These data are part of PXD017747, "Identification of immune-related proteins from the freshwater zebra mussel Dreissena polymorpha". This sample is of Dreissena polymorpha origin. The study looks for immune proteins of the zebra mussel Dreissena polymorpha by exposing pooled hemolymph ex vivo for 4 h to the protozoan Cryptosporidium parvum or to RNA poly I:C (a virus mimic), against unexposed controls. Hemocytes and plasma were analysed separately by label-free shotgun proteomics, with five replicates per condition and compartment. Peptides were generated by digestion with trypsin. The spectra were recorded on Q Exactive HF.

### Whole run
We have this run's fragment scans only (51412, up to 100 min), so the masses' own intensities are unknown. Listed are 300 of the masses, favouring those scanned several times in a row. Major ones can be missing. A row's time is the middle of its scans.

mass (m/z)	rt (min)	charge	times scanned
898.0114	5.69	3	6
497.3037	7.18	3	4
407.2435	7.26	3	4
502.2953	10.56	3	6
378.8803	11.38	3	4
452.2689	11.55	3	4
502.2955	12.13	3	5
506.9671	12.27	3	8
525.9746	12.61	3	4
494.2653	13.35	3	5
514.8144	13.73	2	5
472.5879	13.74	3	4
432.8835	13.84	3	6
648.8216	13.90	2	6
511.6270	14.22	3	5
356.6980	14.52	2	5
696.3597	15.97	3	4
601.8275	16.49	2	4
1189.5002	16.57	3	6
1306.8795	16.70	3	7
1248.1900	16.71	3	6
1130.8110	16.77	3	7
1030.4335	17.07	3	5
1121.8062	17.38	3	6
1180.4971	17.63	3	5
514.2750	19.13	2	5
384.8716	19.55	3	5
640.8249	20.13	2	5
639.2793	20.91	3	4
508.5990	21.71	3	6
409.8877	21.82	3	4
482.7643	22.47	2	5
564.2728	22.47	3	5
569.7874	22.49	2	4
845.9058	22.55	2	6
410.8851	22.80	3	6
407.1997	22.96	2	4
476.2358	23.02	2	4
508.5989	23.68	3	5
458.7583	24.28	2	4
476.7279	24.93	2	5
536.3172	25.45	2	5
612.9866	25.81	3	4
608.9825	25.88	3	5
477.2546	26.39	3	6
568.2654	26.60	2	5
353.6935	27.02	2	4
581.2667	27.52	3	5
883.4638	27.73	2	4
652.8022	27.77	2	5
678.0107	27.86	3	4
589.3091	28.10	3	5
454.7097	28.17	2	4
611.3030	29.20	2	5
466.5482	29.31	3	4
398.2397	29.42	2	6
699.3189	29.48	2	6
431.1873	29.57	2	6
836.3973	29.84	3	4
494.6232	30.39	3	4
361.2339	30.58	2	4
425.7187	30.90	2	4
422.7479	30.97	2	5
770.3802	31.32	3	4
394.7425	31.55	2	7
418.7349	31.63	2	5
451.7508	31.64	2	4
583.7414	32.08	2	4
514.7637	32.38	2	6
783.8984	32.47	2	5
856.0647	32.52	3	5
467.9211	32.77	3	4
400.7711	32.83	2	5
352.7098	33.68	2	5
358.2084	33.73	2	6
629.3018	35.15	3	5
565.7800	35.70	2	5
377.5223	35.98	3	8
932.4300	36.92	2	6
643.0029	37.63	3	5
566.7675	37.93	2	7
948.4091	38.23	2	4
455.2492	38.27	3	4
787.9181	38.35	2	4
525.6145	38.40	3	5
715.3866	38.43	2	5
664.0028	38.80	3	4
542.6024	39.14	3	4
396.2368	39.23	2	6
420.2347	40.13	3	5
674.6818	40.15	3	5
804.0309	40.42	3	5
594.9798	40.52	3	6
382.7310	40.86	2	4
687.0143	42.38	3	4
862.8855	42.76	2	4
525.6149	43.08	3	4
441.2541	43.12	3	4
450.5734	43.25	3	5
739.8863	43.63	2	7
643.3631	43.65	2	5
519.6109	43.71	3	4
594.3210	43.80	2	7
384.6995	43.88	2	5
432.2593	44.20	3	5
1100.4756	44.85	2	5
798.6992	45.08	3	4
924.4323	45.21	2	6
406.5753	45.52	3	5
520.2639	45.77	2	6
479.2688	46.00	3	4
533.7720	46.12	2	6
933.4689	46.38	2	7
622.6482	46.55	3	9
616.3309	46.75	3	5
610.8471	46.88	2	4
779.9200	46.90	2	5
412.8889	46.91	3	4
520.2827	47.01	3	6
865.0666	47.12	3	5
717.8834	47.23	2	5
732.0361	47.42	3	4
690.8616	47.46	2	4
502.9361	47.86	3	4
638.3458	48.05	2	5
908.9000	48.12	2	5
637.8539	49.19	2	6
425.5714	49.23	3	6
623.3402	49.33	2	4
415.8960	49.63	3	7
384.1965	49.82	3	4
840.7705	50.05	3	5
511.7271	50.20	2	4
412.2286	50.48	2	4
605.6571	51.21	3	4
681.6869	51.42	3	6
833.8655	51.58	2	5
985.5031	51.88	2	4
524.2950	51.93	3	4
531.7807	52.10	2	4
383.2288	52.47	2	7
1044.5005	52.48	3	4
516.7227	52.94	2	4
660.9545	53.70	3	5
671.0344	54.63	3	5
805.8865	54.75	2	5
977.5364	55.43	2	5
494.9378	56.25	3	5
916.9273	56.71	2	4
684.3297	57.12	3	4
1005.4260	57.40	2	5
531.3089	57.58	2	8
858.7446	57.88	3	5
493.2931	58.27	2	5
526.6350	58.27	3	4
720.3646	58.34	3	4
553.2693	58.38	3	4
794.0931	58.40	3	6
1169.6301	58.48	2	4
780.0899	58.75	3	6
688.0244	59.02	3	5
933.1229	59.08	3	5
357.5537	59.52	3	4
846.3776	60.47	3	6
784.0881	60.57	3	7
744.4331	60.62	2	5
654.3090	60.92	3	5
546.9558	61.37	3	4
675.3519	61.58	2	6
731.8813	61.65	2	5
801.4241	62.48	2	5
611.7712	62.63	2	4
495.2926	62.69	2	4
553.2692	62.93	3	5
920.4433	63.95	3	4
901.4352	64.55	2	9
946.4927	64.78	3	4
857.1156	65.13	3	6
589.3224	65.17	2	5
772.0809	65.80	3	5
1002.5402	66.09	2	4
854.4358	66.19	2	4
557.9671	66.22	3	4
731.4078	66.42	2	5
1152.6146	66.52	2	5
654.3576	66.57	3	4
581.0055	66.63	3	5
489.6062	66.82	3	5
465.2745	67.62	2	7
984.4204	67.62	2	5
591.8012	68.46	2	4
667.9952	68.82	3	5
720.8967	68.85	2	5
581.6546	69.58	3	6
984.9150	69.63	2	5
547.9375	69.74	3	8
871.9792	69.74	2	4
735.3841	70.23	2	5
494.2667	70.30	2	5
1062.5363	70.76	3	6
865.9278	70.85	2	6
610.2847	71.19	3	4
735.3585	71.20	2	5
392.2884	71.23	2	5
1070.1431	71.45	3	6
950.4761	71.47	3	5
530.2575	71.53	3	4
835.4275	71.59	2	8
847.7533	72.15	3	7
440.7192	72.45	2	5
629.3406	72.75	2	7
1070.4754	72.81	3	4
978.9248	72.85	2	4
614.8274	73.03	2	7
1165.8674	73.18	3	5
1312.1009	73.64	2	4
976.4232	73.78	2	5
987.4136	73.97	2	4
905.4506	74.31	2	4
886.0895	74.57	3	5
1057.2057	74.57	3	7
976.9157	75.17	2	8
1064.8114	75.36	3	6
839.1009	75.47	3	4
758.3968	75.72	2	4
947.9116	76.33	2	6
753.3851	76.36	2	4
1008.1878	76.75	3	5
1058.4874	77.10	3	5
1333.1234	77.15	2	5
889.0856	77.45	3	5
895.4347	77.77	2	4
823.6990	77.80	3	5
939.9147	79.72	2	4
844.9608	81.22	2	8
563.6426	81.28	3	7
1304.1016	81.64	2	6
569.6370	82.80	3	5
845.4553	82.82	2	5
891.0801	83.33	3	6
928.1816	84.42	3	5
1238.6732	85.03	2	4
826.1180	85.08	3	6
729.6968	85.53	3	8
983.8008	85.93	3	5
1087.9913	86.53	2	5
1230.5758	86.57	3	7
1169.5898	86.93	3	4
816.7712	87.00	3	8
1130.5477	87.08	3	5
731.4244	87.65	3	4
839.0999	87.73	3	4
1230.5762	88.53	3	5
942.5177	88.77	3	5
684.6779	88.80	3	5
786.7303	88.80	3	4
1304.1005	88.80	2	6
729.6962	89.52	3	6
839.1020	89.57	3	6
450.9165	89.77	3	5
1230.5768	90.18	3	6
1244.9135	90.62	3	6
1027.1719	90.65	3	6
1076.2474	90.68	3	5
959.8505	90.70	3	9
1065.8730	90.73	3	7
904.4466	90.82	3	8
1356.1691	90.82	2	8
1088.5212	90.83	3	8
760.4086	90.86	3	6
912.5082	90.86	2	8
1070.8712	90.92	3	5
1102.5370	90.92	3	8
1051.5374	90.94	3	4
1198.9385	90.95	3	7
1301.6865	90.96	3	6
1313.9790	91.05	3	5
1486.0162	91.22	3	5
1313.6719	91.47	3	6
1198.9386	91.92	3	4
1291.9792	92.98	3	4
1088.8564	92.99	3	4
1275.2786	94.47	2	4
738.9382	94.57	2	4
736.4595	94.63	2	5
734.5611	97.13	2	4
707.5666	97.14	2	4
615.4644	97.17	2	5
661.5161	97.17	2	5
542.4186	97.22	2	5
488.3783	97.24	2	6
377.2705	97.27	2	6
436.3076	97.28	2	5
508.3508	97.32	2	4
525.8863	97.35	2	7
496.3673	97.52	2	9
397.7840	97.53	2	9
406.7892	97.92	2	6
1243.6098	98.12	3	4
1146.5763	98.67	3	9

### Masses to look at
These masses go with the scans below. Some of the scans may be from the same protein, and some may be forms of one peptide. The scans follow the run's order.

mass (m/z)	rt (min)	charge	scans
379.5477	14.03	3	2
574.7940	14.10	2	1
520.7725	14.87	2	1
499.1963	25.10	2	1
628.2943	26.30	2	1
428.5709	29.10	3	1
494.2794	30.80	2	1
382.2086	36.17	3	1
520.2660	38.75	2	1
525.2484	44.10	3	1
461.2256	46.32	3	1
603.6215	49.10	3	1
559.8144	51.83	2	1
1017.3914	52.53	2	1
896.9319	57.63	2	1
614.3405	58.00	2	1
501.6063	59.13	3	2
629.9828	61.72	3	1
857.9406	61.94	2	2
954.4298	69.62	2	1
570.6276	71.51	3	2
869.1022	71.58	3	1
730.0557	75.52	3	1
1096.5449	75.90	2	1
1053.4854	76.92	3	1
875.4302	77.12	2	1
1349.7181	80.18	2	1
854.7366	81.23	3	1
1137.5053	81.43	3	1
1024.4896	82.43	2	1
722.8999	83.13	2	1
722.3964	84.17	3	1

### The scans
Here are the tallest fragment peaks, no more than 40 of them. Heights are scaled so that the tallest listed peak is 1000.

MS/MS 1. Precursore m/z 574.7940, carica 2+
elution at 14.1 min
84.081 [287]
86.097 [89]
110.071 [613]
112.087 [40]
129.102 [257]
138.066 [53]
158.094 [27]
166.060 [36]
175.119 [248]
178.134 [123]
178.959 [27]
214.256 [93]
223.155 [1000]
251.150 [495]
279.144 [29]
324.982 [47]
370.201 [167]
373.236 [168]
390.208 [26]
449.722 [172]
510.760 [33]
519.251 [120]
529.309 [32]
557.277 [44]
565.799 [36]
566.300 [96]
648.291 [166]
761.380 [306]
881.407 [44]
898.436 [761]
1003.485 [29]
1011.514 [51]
Leading candidate: HIHLEESQR
Confidence: high
Source protein: Uncharacterized protein (DPMN_109177, A0A9D4QLQ9)
Marked peaks: 175.119 y1 | 390.208 y3 | 519.251 y4 | 648.291 y5 | 761.380 y6 | 898.436 y7 | 449.722 y7++ | 1011.514 y8 | 251.150 b2 | 158.094 y1-NH3 | 881.407 y7-NH3 | 370.201 b3-H2O | 223.155 a2 | 86.097 immonium L/I | 110.071 immonium H | 112.087 immonium R-NH3

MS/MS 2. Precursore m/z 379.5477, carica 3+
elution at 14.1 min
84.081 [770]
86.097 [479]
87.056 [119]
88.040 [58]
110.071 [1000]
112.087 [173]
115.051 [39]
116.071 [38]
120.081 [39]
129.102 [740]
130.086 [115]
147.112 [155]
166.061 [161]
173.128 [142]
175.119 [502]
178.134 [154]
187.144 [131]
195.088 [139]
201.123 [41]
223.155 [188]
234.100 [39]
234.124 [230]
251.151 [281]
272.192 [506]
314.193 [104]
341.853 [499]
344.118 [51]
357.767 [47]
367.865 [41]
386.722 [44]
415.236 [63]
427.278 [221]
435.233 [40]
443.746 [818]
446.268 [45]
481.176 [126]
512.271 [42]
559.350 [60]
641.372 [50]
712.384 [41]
Leading candidate: LHGGNDVIRR
Confidence: high
Source protein: Uncharacterized protein (DPMN_109177, A0A9D4QLQ9)
Marked peaks: 175.119 y1 | 272.192 y4++ | 386.722 y6++ | 415.236 y7++ | 443.746 y8++ | 512.271 y9++ | 341.853 y9+++ | 251.151 b2 | 314.193 y2-NH3 | 427.278 y3-NH3 | 641.372 y5-NH3 | 435.233 y8-NH3++ | 223.155 a2 | 115.051 GG internal | 195.088 HG internal | 344.118 GGND internal | 86.097 immonium L/I | 87.056 immonium N | 88.040 immonium D | 110.071 immonium H | 112.087 immonium R-NH3

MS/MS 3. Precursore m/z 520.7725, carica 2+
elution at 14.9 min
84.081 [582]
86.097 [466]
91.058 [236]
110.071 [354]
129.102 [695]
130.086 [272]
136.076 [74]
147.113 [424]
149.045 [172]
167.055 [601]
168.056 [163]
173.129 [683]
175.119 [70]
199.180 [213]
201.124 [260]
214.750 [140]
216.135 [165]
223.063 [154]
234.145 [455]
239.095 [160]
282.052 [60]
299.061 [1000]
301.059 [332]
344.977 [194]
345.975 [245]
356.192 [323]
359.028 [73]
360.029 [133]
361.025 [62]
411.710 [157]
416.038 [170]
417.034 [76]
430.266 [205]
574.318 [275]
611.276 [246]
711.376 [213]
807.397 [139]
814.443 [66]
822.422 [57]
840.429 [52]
Leading candidate: SLEHGSPVSK
Confidence: high
Source protein: Vacuolar protein sorting-associated protein 35 (DPMN_092292, A0A9D4L1Z8)
Marked peaks: 147.113 y1 | 234.145 y2 | 430.266 y4 | 574.318 y6 | 711.376 y7 | 356.192 y7++ | 840.429 y8 | 201.124 b2 | 611.276 b6 | 807.397 b8 | 129.102 y1-H2O | 130.086 y1-NH3 | 216.135 y2-H2O | 411.710 y8-H2O++ | 173.129 a2 | 84.081 immonium K-NH3 | 86.097 immonium L/I | 110.071 immonium H

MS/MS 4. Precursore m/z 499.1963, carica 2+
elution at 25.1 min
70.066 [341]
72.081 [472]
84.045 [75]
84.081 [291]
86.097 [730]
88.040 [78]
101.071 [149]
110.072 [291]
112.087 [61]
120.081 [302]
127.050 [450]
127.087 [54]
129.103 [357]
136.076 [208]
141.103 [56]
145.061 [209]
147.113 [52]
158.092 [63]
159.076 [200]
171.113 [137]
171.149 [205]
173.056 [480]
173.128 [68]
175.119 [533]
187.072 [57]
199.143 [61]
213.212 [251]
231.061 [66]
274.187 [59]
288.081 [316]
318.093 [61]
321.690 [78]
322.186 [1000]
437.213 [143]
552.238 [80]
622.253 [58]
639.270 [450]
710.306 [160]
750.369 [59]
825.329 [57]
Leading candidate: GDDASDDFR
Confidence: high
Source protein: Uncharacterized protein (DPMN_109177, A0A9D4QLQ9)
Marked peaks: 175.119 y1 | 322.186 y2 | 437.213 y3 | 552.238 y4 | 639.270 y5 | 710.306 y6 | 825.329 y7 | 173.056 b2 | 288.081 b3 | 158.092 y1-NH3 | 145.061 a2 | 159.076 AS internal | 187.072 DA internal | 231.061 DD internal | 318.093 SDD internal | 88.040 immonium D | 112.087 immonium R-NH3 | 120.081 immonium F

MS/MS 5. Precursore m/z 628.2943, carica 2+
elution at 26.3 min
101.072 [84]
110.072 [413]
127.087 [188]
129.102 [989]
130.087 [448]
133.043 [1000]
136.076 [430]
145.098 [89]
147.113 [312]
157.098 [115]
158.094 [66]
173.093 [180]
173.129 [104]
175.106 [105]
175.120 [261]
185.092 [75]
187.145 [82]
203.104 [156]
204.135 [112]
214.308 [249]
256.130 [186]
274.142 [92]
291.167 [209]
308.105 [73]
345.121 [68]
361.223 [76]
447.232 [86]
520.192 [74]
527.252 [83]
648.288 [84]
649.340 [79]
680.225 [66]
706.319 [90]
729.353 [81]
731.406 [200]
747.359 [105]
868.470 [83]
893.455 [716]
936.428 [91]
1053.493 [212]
Leading candidate: TTC(cam)PFC(cam)DKVK
Confidence: medium
Source protein: Uncharacterized protein (DPMN_121039, A0A9D4JP42), if the peptide is right
Marked peaks: 147.113 y1 | 649.340 y5 | 893.455 y7 | 447.232 y7++ | 1053.493 y8 | 527.252 y8++ | 203.104 b2 | 129.102 y1-H2O | 130.087 y1-NH3 | 185.092 b2-H2O | 345.121 b3-H2O | 175.106 a2 | 520.192 PFC(cam)D internal | 648.288 PFC(cam)DK internal | 133.043 immonium C(cam)

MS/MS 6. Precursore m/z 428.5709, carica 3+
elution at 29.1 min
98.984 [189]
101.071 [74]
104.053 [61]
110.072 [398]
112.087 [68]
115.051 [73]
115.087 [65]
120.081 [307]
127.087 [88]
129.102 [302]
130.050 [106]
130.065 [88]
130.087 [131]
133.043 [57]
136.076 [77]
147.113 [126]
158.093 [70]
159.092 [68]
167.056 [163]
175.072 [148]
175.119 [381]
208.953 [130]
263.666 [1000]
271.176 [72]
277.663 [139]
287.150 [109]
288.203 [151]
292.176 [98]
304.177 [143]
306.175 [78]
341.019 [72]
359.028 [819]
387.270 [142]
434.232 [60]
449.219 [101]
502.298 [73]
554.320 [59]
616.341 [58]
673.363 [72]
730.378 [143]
Leading candidate: FRLHGGNDVIR
Confidence: high
Source protein: Uncharacterized protein (DPMN_109177, A0A9D4QLQ9)
Marked peaks: 175.119 y1 | 288.203 y2 | 387.270 y3 | 502.298 y4 | 616.341 y5 | 673.363 y6 | 730.378 y7 | 304.177 b2 | 554.320 b4 | 277.663 b4++ | 306.175 b5++ | 449.219 b8++ | 158.093 y1-NH3 | 271.176 y2-NH3 | 287.150 b2-NH3 | 110.072 immonium H | 112.087 immonium R-NH3 | 120.081 immonium F

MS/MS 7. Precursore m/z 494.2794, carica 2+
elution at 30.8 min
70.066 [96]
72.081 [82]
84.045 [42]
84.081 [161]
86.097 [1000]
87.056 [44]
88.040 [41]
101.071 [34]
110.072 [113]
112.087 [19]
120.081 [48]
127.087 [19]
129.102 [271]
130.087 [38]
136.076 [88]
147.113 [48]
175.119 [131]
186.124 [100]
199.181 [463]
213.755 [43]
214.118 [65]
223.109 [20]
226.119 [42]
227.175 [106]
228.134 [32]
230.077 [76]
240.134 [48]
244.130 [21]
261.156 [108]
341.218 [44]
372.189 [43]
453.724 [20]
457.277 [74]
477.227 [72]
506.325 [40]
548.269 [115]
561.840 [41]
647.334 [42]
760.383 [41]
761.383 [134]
Leading candidate: LLNVASENK
Confidence: high
Source protein: Uncharacterized protein (DPMN_109177, A0A9D4QLQ9)
Marked peaks: 147.113 y1 | 261.156 y2 | 477.227 y4 | 548.269 y5 | 647.334 y6 | 761.383 y7 | 227.175 b2 | 341.218 b3 | 129.102 y1-H2O | 130.087 y1-NH3 | 244.130 y2-NH3 | 372.189 y3-H2O | 199.181 a2 | 186.124 NV-CO internal | 214.118 NV internal | 228.134 LN internal | 72.081 immonium V | 84.045 immonium E-H2O | 84.081 immonium K-NH3 | 86.097 immonium L/I | 87.056 immonium N

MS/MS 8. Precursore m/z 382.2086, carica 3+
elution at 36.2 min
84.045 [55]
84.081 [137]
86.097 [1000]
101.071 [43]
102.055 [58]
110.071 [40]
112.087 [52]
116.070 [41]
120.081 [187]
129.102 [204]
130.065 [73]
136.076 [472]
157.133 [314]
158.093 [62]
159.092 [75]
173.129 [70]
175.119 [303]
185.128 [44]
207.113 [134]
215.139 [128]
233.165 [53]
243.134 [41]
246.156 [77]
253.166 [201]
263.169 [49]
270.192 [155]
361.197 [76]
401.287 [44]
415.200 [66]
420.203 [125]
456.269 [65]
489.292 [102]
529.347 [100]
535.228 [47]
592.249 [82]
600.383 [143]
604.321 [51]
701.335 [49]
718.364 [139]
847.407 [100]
Leading candidate: AILENDKWR
Confidence: high
Source protein: Uncharacterized protein (DPMN_109177, A0A9D4QLQ9)
Marked peaks: 175.119 y1 | 361.197 y2 | 489.292 y3 | 604.321 y4 | 718.364 y5 | 847.407 y6 | 185.128 b2 | 158.093 y1-NH3 | 701.335 y5-NH3 | 415.200 y6-H2O++ | 157.133 a2 | 215.139 LE-CO internal | 243.134 LE internal | 84.045 immonium E-H2O | 84.081 immonium K-NH3 | 86.097 immonium L/I | 102.055 immonium E | 112.087 immonium R-NH3 | 159.092 immonium W

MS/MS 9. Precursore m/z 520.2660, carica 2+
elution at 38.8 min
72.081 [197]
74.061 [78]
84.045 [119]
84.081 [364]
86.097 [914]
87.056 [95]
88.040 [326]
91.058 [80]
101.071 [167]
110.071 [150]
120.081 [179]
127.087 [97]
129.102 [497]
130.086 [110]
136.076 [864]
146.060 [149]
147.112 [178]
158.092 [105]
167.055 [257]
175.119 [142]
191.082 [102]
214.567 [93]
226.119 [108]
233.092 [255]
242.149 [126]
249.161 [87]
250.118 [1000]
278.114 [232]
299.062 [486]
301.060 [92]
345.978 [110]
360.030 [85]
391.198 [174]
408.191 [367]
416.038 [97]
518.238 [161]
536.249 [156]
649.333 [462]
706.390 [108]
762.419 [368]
Leading candidate: NYLLQC(cam)TK
Confidence: high
Source protein: Vacuolar protein sorting-associated protein 35 (DPMN_092292, A0A9D4L1Z8)
Marked peaks: 147.112 y1 | 408.191 y3 | 536.249 y4 | 649.333 y5 | 762.419 y6 | 278.114 b2 | 391.198 b3 | 129.102 y1-H2O | 130.086 y1-NH3 | 518.238 y4-H2O | 87.056 a1 | 250.118 a2 | 242.149 LQ internal | 74.061 immonium T | 84.045 immonium Q-NH3 | 84.081 immonium K-NH3 | 86.097 immonium L/I | 101.071 immonium Q | 136.076 immonium Y

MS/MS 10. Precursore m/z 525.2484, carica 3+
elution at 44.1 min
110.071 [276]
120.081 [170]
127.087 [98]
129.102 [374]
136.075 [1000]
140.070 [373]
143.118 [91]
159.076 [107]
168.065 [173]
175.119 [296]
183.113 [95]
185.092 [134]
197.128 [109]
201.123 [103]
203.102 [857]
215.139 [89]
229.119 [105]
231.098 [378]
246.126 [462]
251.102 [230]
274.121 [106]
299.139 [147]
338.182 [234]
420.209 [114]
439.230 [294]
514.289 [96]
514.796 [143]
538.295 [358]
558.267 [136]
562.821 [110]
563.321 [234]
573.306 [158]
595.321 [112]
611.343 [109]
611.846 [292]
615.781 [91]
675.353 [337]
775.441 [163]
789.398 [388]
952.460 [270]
Leading candidate: TELDYYNHVTYR
Confidence: high
Source protein: Uncharacterized protein (DPMN_109177, A0A9D4QLQ9)
Marked peaks: 175.119 y1 | 338.182 y2 | 439.230 y3 | 538.295 y4 | 675.353 y5 | 789.398 y6 | 952.460 y7 | 558.267 y8++ | 615.781 y9++ | 231.098 b2 | 203.102 a2 | 183.113 VT-H2O internal | 201.123 VT internal | 229.119 LD internal | 110.071 immonium H | 136.075 immonium Y

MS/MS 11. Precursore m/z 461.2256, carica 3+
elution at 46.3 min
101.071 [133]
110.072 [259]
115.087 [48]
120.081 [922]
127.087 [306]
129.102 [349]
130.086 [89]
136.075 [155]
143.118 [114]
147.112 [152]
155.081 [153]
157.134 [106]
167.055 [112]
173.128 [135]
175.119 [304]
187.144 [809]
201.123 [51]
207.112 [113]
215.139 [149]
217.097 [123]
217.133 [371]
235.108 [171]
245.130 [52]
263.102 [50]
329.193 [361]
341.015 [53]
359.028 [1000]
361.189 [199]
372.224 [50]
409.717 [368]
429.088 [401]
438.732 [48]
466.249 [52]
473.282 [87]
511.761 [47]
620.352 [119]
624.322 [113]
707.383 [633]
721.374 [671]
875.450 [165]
Leading candidate: FDPFGPPGTHPGR
Confidence: high
Source protein: Proteasome inhibitor PI31 subunit (DPMN_183425, A0A9D4DHI7)
Marked peaks: 175.119 y1 | 329.193 y3 | 466.249 y4 | 624.322 y6 | 721.374 y7 | 361.189 y7++ | 409.717 y8++ | 875.450 y9 | 511.761 y10++ | 263.102 b2 | 235.108 a2 | 110.072 immonium H | 120.081 immonium F

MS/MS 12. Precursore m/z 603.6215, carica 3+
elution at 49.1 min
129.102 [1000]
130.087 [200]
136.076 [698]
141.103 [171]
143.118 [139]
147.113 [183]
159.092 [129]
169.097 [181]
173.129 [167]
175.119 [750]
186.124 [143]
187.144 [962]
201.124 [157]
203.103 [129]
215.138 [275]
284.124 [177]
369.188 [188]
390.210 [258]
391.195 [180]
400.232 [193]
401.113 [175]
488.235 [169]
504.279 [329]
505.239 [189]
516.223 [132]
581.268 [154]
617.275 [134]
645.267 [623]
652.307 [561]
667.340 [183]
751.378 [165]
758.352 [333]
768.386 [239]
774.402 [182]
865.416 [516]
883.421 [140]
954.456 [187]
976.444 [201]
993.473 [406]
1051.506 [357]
Leading candidate: RPDM(ox)ELPADTYLTDR
Confidence: high
Source protein: Uncharacterized protein (DPMN_109177, A0A9D4QLQ9)
Marked peaks: 175.119 y1 | 391.195 y3 | 504.279 y4 | 667.340 y5 | 768.386 y6 | 883.421 y7 | 954.456 y8 | 1051.506 y9 | 369.188 b3 | 516.223 b4 | 645.267 b5 | 758.352 b6 | 865.416 y7-H2O | 581.268 b5-CH4SO | 617.275 a5 | 141.103 PA-CO internal | 169.097 PA internal | 284.124 PAD internal | 136.076 immonium Y
Looks chimeric with: TLQNVFDNTR, charge 2, m/z 604.31; its peaks: 215.138 b2 | 390.210 y3 | 505.239 y4 | 652.307 y5 | 751.378 y6 | 993.473 y8

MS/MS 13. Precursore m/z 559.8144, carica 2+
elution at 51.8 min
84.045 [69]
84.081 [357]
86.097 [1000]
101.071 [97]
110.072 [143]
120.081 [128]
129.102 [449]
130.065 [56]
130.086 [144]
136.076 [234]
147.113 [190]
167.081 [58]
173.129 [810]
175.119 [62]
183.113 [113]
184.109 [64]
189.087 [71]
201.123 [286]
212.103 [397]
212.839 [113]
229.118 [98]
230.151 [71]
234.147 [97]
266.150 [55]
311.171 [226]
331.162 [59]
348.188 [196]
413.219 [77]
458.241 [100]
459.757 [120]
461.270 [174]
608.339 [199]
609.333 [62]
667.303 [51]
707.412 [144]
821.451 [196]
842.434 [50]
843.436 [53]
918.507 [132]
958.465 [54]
Leading candidate: TVPNVFINSK
Confidence: high
Source protein: Uncharacterized protein (DPMN_121039, A0A9D4JP42)
Marked peaks: 147.113 y1 | 234.147 y2 | 348.188 y3 | 461.270 y4 | 608.339 y5 | 707.412 y6 | 821.451 y7 | 918.507 y8 | 459.757 y8++ | 201.123 b2 | 129.102 y1-H2O | 130.086 y1-NH3 | 331.162 y3-NH3 | 183.113 b2-H2O | 173.129 a2 | 184.109 PN-CO internal | 212.103 PN internal | 311.171 VPN internal | 458.241 PNVF internal | 84.081 immonium K-NH3 | 86.097 immonium L/I | 120.081 immonium F

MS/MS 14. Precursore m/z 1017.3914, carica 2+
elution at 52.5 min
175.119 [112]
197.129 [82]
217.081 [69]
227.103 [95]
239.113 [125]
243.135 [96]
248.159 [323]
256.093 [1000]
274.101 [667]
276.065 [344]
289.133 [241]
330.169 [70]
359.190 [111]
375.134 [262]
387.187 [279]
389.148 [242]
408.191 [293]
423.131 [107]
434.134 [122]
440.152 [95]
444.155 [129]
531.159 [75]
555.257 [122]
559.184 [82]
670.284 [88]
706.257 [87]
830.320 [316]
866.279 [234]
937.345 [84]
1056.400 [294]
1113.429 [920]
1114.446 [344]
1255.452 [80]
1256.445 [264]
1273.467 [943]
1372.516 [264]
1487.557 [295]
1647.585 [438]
Leading candidate: GSEIC(cam)DVC(cam)GPEC(cam)DFC(cam)KT
Confidence: high
Source protein: Uncharacterized protein (DPMN_036568, A0A9D4M9N4)
Marked peaks: 248.159 y2 | 408.191 y3 | 555.257 y4 | 670.284 y5 | 830.320 y6 | 1056.400 y8 | 1113.429 y9 | 1273.467 y10 | 1372.516 y11 | 1487.557 y12 | 1647.585 y13 | 274.101 b3 | 387.187 b4 | 1255.452 y10-H2O | 1256.445 y10-NH3 | 256.093 b3-H2O | 359.190 a4 | 217.081 SE internal | 227.103 PE internal | 243.135 EI internal | 276.065 C(cam)D internal | 289.133 C(cam)K internal | 375.134 C(cam)DV internal | 389.148 IC(cam)D internal | 423.131 C(cam)DF internal | 444.155 C(cam)GPE internal

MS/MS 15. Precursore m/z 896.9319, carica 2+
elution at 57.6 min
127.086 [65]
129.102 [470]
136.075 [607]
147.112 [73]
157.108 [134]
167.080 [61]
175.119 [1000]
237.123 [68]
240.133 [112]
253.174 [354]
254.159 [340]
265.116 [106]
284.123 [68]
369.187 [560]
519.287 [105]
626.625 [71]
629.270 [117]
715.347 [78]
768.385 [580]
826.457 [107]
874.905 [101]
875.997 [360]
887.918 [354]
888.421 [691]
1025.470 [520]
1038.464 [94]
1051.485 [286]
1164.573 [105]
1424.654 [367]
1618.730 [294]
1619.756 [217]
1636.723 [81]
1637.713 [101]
Compared with scan 12, the neutral mass is about 15.99 Da lighter. Recurring here: scan 12's b3, y1, y6 and y9. Shifted by that mass: that scan's b5 to 629.270.
Leading candidate: RPDMELPADTYLTDR
Confidence: high
Source protein: Uncharacterized protein (DPMN_109177, A0A9D4QLQ9)
Marked peaks: 175.119 y1 | 768.385 y6 | 1051.485 y9 | 1164.573 y10 | 1424.654 y12 | 1636.723 y14 | 254.159 b2 | 369.187 b3 | 629.270 b5 | 1025.470 b9 | 1618.730 b14 | 157.108 y1-H2O | 1619.756 y14-NH3 | 887.918 p-H2O++ | 888.421 p-NH3++ | 237.123 TY-CO internal | 265.116 TY internal | 284.123 PAD internal | 136.075 immonium Y | 1637.713 y14 iso1

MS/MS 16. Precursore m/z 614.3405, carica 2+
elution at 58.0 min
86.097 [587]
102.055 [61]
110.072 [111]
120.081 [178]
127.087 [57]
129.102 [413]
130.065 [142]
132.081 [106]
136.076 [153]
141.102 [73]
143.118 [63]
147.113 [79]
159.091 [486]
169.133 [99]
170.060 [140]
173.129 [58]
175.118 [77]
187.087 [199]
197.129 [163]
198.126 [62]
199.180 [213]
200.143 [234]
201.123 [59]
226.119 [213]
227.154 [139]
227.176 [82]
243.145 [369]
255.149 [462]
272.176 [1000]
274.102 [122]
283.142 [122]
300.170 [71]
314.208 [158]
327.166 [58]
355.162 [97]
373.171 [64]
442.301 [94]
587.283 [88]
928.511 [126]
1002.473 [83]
Leading candidate: none found

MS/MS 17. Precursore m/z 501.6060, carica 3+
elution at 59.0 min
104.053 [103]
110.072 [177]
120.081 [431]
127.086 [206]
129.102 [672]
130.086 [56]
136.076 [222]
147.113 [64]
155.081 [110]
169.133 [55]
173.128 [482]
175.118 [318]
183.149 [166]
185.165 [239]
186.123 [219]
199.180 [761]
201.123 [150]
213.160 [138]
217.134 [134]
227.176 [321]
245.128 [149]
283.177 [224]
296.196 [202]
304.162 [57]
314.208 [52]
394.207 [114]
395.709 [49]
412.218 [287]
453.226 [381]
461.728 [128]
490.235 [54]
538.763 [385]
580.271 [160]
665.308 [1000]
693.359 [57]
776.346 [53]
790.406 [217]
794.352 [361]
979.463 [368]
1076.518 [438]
Leading candidate: ILSIPGKEPDFMR
Confidence: high
Source protein: Uncharacterized protein (DPMN_109177, A0A9D4QLQ9)
Marked peaks: 175.118 y1 | 453.226 y3 | 665.308 y5 | 794.352 y6 | 461.728 y7++ | 979.463 y8 | 490.235 y8++ | 1076.518 y9 | 538.763 y9++ | 227.176 b2 | 314.208 b3 | 776.346 y6-H2O | 296.196 b3-H2O | 199.180 a2 | 127.086 PG-CO internal | 155.081 PG internal | 173.128 LS-CO internal | 186.123 GK internal | 201.123 LS internal | 283.177 PGK internal | 412.218 PGKE internal | 104.053 immonium M | 120.081 immonium F

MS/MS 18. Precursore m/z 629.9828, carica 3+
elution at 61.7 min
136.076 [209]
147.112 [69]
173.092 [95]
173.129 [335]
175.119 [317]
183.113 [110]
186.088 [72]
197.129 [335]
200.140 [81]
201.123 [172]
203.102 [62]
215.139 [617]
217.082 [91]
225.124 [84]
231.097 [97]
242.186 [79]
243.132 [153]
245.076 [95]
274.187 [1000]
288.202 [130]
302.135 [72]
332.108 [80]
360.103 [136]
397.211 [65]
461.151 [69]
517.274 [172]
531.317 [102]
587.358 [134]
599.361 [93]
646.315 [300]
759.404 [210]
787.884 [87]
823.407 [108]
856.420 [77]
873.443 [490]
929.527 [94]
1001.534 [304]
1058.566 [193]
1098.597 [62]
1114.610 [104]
Leading candidate: ELATDDELKNIEQDVR
Confidence: medium
Marked peaks: 175.119 y1 | 274.187 y2 | 517.274 y4 | 646.315 y5 | 759.404 y6 | 873.443 y7 | 1001.534 y8 | 1114.610 y9 | 787.884 y13++ | 823.407 y14++ | 243.132 b2 | 856.420 y7-NH3 | 225.124 b2-H2O | 397.211 b4-H2O | 215.139 a2 | 173.092 AT internal | 217.082 TD internal | 242.186 LK internal | 245.076 DE internal | 332.108 TDD internal | 360.103 DDE internal | 461.151 TDDE internal

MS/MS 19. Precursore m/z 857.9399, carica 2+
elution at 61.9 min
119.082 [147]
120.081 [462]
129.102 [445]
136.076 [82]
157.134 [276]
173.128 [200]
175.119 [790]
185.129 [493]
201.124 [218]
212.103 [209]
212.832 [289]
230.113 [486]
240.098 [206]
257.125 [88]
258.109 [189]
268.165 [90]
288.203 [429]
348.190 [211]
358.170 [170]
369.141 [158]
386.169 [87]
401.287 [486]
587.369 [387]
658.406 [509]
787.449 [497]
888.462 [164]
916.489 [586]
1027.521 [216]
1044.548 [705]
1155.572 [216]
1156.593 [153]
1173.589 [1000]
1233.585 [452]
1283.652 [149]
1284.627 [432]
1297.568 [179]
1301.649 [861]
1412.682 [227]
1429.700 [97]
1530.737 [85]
Leading candidate: LATQQEQEEAWIIR
Confidence: high
Source protein: Uncharacterized protein (DPMN_109177, A0A9D4QLQ9)
Marked peaks: 175.119 y1 | 288.203 y2 | 401.287 y3 | 587.369 y4 | 658.406 y5 | 787.449 y6 | 916.489 y7 | 1044.548 y8 | 1173.589 y9 | 1301.649 y10 | 1429.700 y11 | 185.129 b2 | 1027.521 y8-NH3 | 1155.572 y9-H2O | 1284.627 y10-NH3 | 1412.682 y11-NH3 | 268.165 b3-H2O | 1297.568 b11-NH3 | 157.134 a2 | 212.103 TQ-H2O internal | 230.113 TQ internal | 240.098 QE-H2O internal | 257.125 QQ internal | 258.109 QE internal | 358.170 TQQ internal | 386.169 QQE internal

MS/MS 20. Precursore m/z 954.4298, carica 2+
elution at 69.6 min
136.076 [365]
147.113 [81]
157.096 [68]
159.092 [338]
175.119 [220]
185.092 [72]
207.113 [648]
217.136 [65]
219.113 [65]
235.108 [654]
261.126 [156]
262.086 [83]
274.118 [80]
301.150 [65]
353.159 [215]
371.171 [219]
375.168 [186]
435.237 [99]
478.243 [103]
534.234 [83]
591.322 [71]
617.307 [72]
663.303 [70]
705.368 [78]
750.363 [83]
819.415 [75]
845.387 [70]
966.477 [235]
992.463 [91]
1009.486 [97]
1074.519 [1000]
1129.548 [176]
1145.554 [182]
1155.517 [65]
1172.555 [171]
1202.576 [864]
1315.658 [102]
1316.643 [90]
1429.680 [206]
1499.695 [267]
Leading candidate: none found

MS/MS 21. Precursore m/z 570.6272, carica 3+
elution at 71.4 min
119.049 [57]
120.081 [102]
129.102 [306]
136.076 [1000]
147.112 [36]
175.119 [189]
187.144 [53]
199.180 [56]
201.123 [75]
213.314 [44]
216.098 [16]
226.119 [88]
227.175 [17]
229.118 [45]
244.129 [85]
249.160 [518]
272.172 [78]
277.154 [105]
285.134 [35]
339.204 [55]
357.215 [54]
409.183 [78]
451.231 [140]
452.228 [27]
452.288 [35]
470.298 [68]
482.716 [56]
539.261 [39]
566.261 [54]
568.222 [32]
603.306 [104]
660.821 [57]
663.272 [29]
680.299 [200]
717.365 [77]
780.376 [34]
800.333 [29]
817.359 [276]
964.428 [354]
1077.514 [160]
Leading candidate: YLLDKLFHNDFER
Confidence: high
Source protein: Uncharacterized protein (DPMN_109177, A0A9D4QLQ9)
Marked peaks: 175.119 y1 | 451.231 y3 | 226.119 y3++ | 566.261 y4 | 680.299 y5 | 817.359 y6 | 409.183 y6++ | 964.428 y7 | 482.716 y7++ | 1077.514 y8 | 539.261 y8++ | 603.306 y9++ | 660.821 y10++ | 717.365 y11++ | 277.154 b2 | 663.272 y5-NH3 | 800.333 y6-NH3 | 249.160 a2 | 199.180 LL-CO internal | 201.123 LD-CO internal | 227.175 LL internal | 229.118 LD internal | 244.129 DK internal | 285.134 FH internal | 357.215 LDK internal | 470.298 LLDK internal | 120.081 immonium F | 136.076 immonium Y

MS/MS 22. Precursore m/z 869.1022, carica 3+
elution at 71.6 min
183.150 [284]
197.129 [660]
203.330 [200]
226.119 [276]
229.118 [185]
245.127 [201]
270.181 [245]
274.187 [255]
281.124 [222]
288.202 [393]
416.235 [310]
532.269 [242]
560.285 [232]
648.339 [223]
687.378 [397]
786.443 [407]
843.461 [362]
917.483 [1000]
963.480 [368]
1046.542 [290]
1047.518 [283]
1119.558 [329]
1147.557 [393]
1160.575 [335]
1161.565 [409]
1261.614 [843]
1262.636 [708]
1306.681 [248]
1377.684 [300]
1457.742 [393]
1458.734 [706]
Leading candidate: RC(cam)SKPLEEFPVTNEMVGNLLDR picked at isotope +1
Confidence: fairly high
Source protein: Uncharacterized protein (DPMN_109177, A0A9D4QLQ9)
Marked peaks: 687.378 y6 | 786.443 y7 | 917.483 y8 | 1046.542 y9 | 1160.575 y10 | 1261.614 y11 | 1457.742 y13 | 532.269 b4 | 1147.557 b9 | 1119.558 a9 | 1458.734 y13 iso1

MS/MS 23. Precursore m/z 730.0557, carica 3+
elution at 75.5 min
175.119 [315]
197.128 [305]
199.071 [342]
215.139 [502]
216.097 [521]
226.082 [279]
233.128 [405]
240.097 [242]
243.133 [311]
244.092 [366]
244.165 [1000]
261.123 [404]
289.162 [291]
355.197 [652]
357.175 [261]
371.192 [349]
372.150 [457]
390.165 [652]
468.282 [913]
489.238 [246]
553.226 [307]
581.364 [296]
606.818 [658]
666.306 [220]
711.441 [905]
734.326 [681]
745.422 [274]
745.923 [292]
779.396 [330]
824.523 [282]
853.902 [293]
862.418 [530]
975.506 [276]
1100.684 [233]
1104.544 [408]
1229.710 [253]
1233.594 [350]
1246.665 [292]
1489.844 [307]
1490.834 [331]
Leading candidate: NEQLDVPYEYLLPEKIPK
Confidence: fairly high
Source protein: Uncharacterized protein (DPMN_109177, A0A9D4QLQ9)
Marked peaks: 244.165 y2 | 711.441 y6 | 824.523 y7 | 1100.684 y9 | 1229.710 y10 | 1489.844 y12 | 745.422 y12++ | 244.092 b2 | 372.150 b3 | 226.082 b2-H2O | 216.097 a2 | 355.197 PEK internal | 357.175 QLD internal | 390.165 PYE internal | 468.282 LPEK internal | 553.226 PYEY internal | 779.396 PYEYLL internal | 745.923 y12++ iso1
Looks chimeric with: LEQLAESWEELKNMAENR, charge 3, m/z 730.69; its peaks: 175.119 y1 | 243.133 b2 | 289.162 y2 | 371.192 b3 | 489.238 y4 | 734.326 y6 | 862.418 y7 | 975.506 y8 | 1104.544 y9 | 1233.594 y10

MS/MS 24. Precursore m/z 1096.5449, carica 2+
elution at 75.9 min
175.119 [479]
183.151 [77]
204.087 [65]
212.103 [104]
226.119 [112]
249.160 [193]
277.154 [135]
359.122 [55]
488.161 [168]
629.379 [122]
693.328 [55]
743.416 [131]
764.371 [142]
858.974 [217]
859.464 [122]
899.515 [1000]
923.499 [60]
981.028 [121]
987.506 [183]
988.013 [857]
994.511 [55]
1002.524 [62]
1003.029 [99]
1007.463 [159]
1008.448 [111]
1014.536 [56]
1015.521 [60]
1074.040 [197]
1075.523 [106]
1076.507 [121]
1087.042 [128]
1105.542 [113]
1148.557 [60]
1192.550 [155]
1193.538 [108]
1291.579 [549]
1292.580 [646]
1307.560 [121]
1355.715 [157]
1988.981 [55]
Leading candidate: TDEEFGREVLDGVNPIMIR picked at isotope +2
Confidence: fairly high
Source protein: Uncharacterized protein (DPMN_109177, A0A9D4QLQ9)
Marked peaks: 175.119 y1 | 629.379 y5 | 743.416 y6 | 899.515 y8 | 1014.536 y9 | 1355.715 y12 | 987.506 y17++ | 1291.579 b11 | 1087.042 p-NH3++ | 988.013 y17++ iso1 | 1292.580 b11 iso1

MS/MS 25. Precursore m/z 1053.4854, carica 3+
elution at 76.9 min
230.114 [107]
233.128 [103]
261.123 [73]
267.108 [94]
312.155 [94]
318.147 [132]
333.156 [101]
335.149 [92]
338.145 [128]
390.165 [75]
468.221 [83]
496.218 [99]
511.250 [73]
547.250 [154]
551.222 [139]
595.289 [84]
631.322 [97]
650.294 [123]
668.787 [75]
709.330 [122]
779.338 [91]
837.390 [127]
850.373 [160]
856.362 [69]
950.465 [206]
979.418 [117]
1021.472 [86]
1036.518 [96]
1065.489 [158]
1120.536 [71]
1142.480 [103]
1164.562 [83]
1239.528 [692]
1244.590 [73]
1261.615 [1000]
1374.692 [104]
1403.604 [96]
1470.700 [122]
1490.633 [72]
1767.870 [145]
Leading candidate: TQPGYPGQIDC(cam)ANYSMLPVDLQYNQER picked at isotope +1
Confidence: medium
Next best: TQPGYPGQIDC(cam)AN(deam)YSMLPVDLQYNQER - very low
The extra dalton could be deamidation or an isotope peak.
Source protein: Uncharacterized protein (DPMN_109177, A0A9D4QLQ9)
Marked peaks for the leading candidate: 709.330 y5 | 837.390 y6 | 950.465 y7 | 1065.489 y8 | 1164.562 y9 | 1261.615 y10 | 631.322 y10++ | 1374.692 y11 | 230.114 b2 | 547.250 b5 | 1244.590 y10-NH3 | 312.155 PVD internal | 318.147 PGY internal | 511.250 PGQID internal

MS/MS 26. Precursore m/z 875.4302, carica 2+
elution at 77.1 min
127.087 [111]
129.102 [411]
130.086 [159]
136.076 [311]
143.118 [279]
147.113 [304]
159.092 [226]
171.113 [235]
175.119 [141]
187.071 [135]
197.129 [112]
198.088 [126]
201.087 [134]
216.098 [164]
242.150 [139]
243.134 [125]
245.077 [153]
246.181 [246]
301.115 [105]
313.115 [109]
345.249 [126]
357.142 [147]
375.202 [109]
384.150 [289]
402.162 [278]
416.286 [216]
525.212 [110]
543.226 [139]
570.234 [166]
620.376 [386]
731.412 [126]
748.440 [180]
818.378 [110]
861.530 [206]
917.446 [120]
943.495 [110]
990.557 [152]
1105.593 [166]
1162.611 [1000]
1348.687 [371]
Leading candidate: ADNTWGDELQGFAVVK
Confidence: high
Source protein: Uncharacterized protein (DPMN_109177, A0A9D4QLQ9)
Marked peaks: 147.113 y1 | 246.181 y2 | 345.249 y3 | 416.286 y4 | 620.376 y6 | 748.440 y7 | 990.557 y9 | 1105.593 y10 | 1162.611 y11 | 1348.687 y12 | 187.071 b2 | 301.115 b3 | 402.162 b4 | 129.102 y1-H2O | 130.086 y1-NH3 | 731.412 y7-NH3 | 384.150 b4-H2O | 570.234 b5-H2O | 143.118 AV-CO internal | 171.113 AV internal | 198.088 NT-H2O internal | 216.098 NT internal | 242.150 LQ internal | 243.134 EL internal | 245.077 DE internal | 375.202 GFAV internal | 159.092 immonium W

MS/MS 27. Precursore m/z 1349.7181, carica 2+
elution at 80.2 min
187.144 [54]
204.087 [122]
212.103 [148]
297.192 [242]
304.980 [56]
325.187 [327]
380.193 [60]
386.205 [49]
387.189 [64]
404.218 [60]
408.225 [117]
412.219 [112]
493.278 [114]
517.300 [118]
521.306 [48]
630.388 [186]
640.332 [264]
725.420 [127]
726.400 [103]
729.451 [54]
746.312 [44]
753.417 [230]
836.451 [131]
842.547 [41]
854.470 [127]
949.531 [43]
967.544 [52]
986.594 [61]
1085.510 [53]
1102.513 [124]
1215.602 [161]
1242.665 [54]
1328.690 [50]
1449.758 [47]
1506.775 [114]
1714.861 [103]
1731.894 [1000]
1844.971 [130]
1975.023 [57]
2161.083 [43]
Leading candidate: TLPGGISVEIPQGGENYGSLVLIQEK
Confidence: fairly high
Source protein: Uncharacterized protein (DPMN_109177, A0A9D4QLQ9)
Marked peaks: 404.218 y3 | 517.300 y4 | 630.388 y5 | 729.451 y6 | 842.547 y7 | 986.594 y9 | 1449.758 y13 | 1506.775 y14 | 1731.894 y16 | 1844.971 y17 | 1242.665 y24++ | 725.420 b8 | 854.470 b9 | 967.544 b10 | 386.205 y3-H2O | 387.189 y3-NH3 | 1714.861 y16-NH3 | 408.225 b5-H2O | 521.306 b6-H2O | 836.451 b9-H2O | 949.531 b10-H2O | 187.144 a2 | 212.103 PGG internal | 325.187 LPGG internal | 412.219 PGGIS internal

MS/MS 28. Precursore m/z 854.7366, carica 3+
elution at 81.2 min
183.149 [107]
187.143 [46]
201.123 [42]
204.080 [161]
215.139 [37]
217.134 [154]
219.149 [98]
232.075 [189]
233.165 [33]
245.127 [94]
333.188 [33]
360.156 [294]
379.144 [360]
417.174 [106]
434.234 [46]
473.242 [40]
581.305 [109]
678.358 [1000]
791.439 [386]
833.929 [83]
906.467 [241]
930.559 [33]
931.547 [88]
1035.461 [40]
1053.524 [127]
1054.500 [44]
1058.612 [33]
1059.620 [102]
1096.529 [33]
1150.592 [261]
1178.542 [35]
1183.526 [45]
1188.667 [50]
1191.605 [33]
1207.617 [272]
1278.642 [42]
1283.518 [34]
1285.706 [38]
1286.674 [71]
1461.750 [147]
Leading candidate: C(cam)AFLKFGDDETAGPFDLPFTTGR
Confidence: high
Source protein: Uncharacterized protein (DPMN_109177, A0A9D4QLQ9)
Marked peaks: 333.188 y3 | 434.234 y4 | 581.305 y5 | 678.358 y6 | 791.439 y7 | 906.467 y8 | 1053.524 y9 | 1150.592 y10 | 1207.617 y11 | 1278.642 y12 | 232.075 b2 | 379.144 b3 | 1183.526 b10 | 204.080 a2 | 217.134 PF-CO internal | 245.127 PF internal | 360.156 PFD internal | 417.174 GPFD internal | 473.242 PFDL internal

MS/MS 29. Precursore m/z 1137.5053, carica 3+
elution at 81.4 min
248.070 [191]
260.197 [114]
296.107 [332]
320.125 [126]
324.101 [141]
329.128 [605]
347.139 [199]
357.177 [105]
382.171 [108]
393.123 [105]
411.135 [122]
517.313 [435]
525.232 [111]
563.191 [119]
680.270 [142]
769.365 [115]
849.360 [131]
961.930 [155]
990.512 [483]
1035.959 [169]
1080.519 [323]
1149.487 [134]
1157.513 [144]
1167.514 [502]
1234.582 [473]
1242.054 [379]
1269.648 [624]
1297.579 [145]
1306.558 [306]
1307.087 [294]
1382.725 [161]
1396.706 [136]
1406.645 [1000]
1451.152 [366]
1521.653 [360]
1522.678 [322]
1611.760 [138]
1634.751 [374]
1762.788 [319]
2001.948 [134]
Leading candidate: VSC(cam)YSTVEGLQDFC(cam)GALDGDEDAMRDWALK picked at isotope +2
Confidence: fairly high
Source protein: Uncharacterized protein (DPMN_109177, A0A9D4QLQ9)
Marked peaks: 260.197 y2 | 517.313 y4 | 990.512 y8 | 1234.582 y10 | 1406.645 y12 | 1521.653 y13 | 1634.751 y14 | 1762.788 y16 | 961.930 y17++ | 1242.054 y22++ | 1306.558 y23++ | 347.139 b3 | 1297.579 y23-H2O++ | 1522.678 y27-H2O++ | 329.128 b3-H2O | 680.270 b6-H2O | 248.070 SC(cam) internal | 296.107 C(cam)Y-CO internal | 324.101 C(cam)Y internal | 357.177 LQD internal | 393.123 SC(cam)Y-H2O internal | 411.135 SC(cam)Y internal

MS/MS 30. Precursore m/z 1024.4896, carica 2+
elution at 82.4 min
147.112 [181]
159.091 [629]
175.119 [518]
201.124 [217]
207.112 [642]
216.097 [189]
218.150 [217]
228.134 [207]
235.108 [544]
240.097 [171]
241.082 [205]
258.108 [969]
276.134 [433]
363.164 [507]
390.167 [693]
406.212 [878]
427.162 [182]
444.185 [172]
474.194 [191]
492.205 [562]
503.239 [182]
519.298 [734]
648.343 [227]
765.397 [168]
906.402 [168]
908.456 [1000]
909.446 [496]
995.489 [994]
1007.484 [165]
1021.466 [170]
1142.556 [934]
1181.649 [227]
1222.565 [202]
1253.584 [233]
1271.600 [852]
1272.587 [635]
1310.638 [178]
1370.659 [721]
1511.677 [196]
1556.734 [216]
Leading candidate: SFQEWVEFSPYEIGMAK
Confidence: fairly high
Source protein: Phospholipase A2 (DPMN_033709, A0A9D4M668)
Marked peaks: 147.112 y1 | 218.150 y2 | 406.212 y4 | 519.298 y5 | 648.343 y6 | 908.456 y8 | 995.489 y9 | 1142.556 y10 | 1271.600 y11 | 1370.659 y12 | 1556.734 y13 | 235.108 b2 | 363.164 b3 | 492.205 b4 | 906.402 b7 | 201.124 y2-NH3 | 1253.584 y11-H2O | 474.194 b4-H2O | 1511.677 b12-H2O | 207.112 a2 | 240.097 QE-H2O internal | 258.108 QE internal | 276.134 FQ internal | 390.167 PYE internal | 444.185 QEW internal | 159.091 immonium W

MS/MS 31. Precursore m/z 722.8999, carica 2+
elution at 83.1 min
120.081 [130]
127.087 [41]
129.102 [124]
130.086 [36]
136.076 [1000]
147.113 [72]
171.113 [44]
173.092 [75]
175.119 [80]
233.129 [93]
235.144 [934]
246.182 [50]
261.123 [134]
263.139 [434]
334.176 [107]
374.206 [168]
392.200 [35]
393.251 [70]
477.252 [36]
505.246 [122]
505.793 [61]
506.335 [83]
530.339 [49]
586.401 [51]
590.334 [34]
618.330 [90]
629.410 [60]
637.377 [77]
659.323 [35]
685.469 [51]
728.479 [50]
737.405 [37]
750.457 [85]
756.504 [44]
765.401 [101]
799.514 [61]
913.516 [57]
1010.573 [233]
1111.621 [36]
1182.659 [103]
Leading candidate: YVATPYLMLFVK
Confidence: high
Source protein: Uncharacterized protein (DPMN_109177, A0A9D4QLQ9)
Marked peaks: 147.113 y1 | 246.182 y2 | 393.251 y3 | 506.335 y4 | 637.377 y5 | 750.457 y6 | 913.516 y7 | 1010.573 y8 | 505.793 y8++ | 1111.621 y9 | 1182.659 y10 | 263.139 b2 | 334.176 b3 | 129.102 y1-H2O | 130.086 y1-NH3 | 235.144 a2 | 171.113 VA internal | 173.092 AT internal | 233.129 PY-CO internal | 261.123 PY internal | 374.206 PYL internal | 392.200 MLF internal | 505.246 PYLM internal | 618.330 PYLML internal | 765.401 PYLMLF internal | 120.081 immonium F | 136.076 immonium Y

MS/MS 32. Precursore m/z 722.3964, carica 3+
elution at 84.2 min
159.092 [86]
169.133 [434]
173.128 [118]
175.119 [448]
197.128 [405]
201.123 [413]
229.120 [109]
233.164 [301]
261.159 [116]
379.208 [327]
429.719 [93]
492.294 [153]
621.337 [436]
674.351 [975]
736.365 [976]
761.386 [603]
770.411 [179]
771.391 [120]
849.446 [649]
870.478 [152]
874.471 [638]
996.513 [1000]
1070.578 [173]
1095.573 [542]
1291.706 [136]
Leading candidate: LSPKGDYLPVVFIDELGFR
Confidence: high
Source protein: Lipid scramblase CLPTM1L (DPMN_057495, A0A9D4C0A5)
Marked peaks: 175.119 y1 | 379.208 y3 | 492.294 y4 | 621.337 y5 | 736.365 y6 | 849.446 y7 | 996.513 y8 | 1095.573 y9 | 1291.706 y11 | 201.123 b2 | 761.386 b7 | 874.471 b8 | 1070.578 b10 | 173.128 a2 | 169.133 PV-CO internal | 197.128 PV internal | 229.120 ID internal | 233.164 FI-CO internal | 261.159 FI internal | 674.351 PKGDYL internal

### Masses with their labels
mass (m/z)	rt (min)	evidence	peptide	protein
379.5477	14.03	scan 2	LHGGNDVIRR	Uncharacterized protein (A0A9D4QLQ9)
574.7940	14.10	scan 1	HIHLEESQR	Uncharacterized protein (A0A9D4QLQ9)
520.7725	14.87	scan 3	SLEHGSPVSK	Vacuolar protein sorting-associated protein 35 (A0A9D4L1Z8)
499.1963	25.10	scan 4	GDDASDDFR	Uncharacterized protein (A0A9D4QLQ9)
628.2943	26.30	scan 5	TTC(cam)PFC(cam)DKVK (uncertain)	Uncharacterized protein (A0A9D4JP42), if the peptide is right
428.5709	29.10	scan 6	FRLHGGNDVIR	Uncharacterized protein (A0A9D4QLQ9)
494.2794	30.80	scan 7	LLNVASENK	Uncharacterized protein (A0A9D4QLQ9)
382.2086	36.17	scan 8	AILENDKWR	Uncharacterized protein (A0A9D4QLQ9)
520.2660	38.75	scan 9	NYLLQC(cam)TK	Vacuolar protein sorting-associated protein 35 (A0A9D4L1Z8)
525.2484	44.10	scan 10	TELDYYNHVTYR	Uncharacterized protein (A0A9D4QLQ9)
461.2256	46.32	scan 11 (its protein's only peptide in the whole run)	FDPFGPPGTHPGR	Proteasome inhibitor PI31 subunit (A0A9D4DHI7) (rests on one peptide)
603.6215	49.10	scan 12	RPDM(ox)ELPADTYLTDR	Uncharacterized protein (A0A9D4QLQ9)
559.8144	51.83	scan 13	TVPNVFINSK	Uncharacterized protein (A0A9D4JP42)
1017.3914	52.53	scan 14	GSEIC(cam)DVC(cam)GPEC(cam)DFC(cam)KT	Uncharacterized protein (A0A9D4M9N4)
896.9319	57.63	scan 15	RPDMELPADTYLTDR	Uncharacterized protein (A0A9D4QLQ9)
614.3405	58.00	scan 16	unassigned	-
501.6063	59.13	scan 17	ILSIPGKEPDFMR	Uncharacterized protein (A0A9D4QLQ9)
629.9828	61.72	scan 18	ELATDDELKNIEQDVR (uncertain)	-
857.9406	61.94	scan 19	LATQQEQEEAWIIR	Uncharacterized protein (A0A9D4QLQ9)
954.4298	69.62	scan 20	unassigned	-
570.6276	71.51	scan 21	YLLDKLFHNDFER	Uncharacterized protein (A0A9D4QLQ9)
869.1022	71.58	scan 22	RC(cam)SKPLEEFPVTNEMVGNLLDR picked at isotope +1	Uncharacterized protein (A0A9D4QLQ9)
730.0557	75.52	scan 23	NEQLDVPYEYLLPEKIPK	Uncharacterized protein (A0A9D4QLQ9)
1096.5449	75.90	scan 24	TDEEFGREVLDGVNPIMIR picked at isotope +2	Uncharacterized protein (A0A9D4QLQ9)
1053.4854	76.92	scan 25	TQPGYPGQIDC(cam)ANYSMLPVDLQYNQER picked at isotope +1 (uncertain)	Uncharacterized protein (A0A9D4QLQ9)
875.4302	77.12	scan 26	ADNTWGDELQGFAVVK	Uncharacterized protein (A0A9D4QLQ9)
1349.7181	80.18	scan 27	TLPGGISVEIPQGGENYGSLVLIQEK	Uncharacterized protein (A0A9D4QLQ9)
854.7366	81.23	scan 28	C(cam)AFLKFGDDETAGPFDLPFTTGR	Uncharacterized protein (A0A9D4QLQ9)
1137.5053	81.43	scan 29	VSC(cam)YSTVEGLQDFC(cam)GALDGDEDAMRDWALK picked at isotope +2	Uncharacterized protein (A0A9D4QLQ9)
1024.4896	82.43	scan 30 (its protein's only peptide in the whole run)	SFQEWVEFSPYEIGMAK	Phospholipase A2 (A0A9D4M668) (rests on one peptide)
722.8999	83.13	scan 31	YVATPYLMLFVK	Uncharacterized protein (A0A9D4QLQ9)
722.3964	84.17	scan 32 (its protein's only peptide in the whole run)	LSPKGDYLPVVFIDELGFR	Lipid scramblase CLPTM1L (A0A9D4C0A5) (rests on one peptide)

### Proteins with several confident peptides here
- Scans 1, 2, 4, 6, 7, 8, 10, 12, 15, 17, 19, 21, 22, 23, 24, 25, 26, 27, 28, 29 and 31: 20 peptides of Uncharacterized protein (DPMN_109177, A0A9D4QLQ9). These scans cover residues 57-72, 103-164, 184-195, 207-256, 311-336, 392-404, 489-497, 504-530, 578-627, 661-672, 782-794 and 1011-1028 of its 1032 residues.
- Scans 3 and 9: 2 peptides of Vacuolar protein sorting-associated protein 35 (DPMN_092292, A0A9D4L1Z8). These scans cover residues 149-156 and 396-405 of its 517 residues.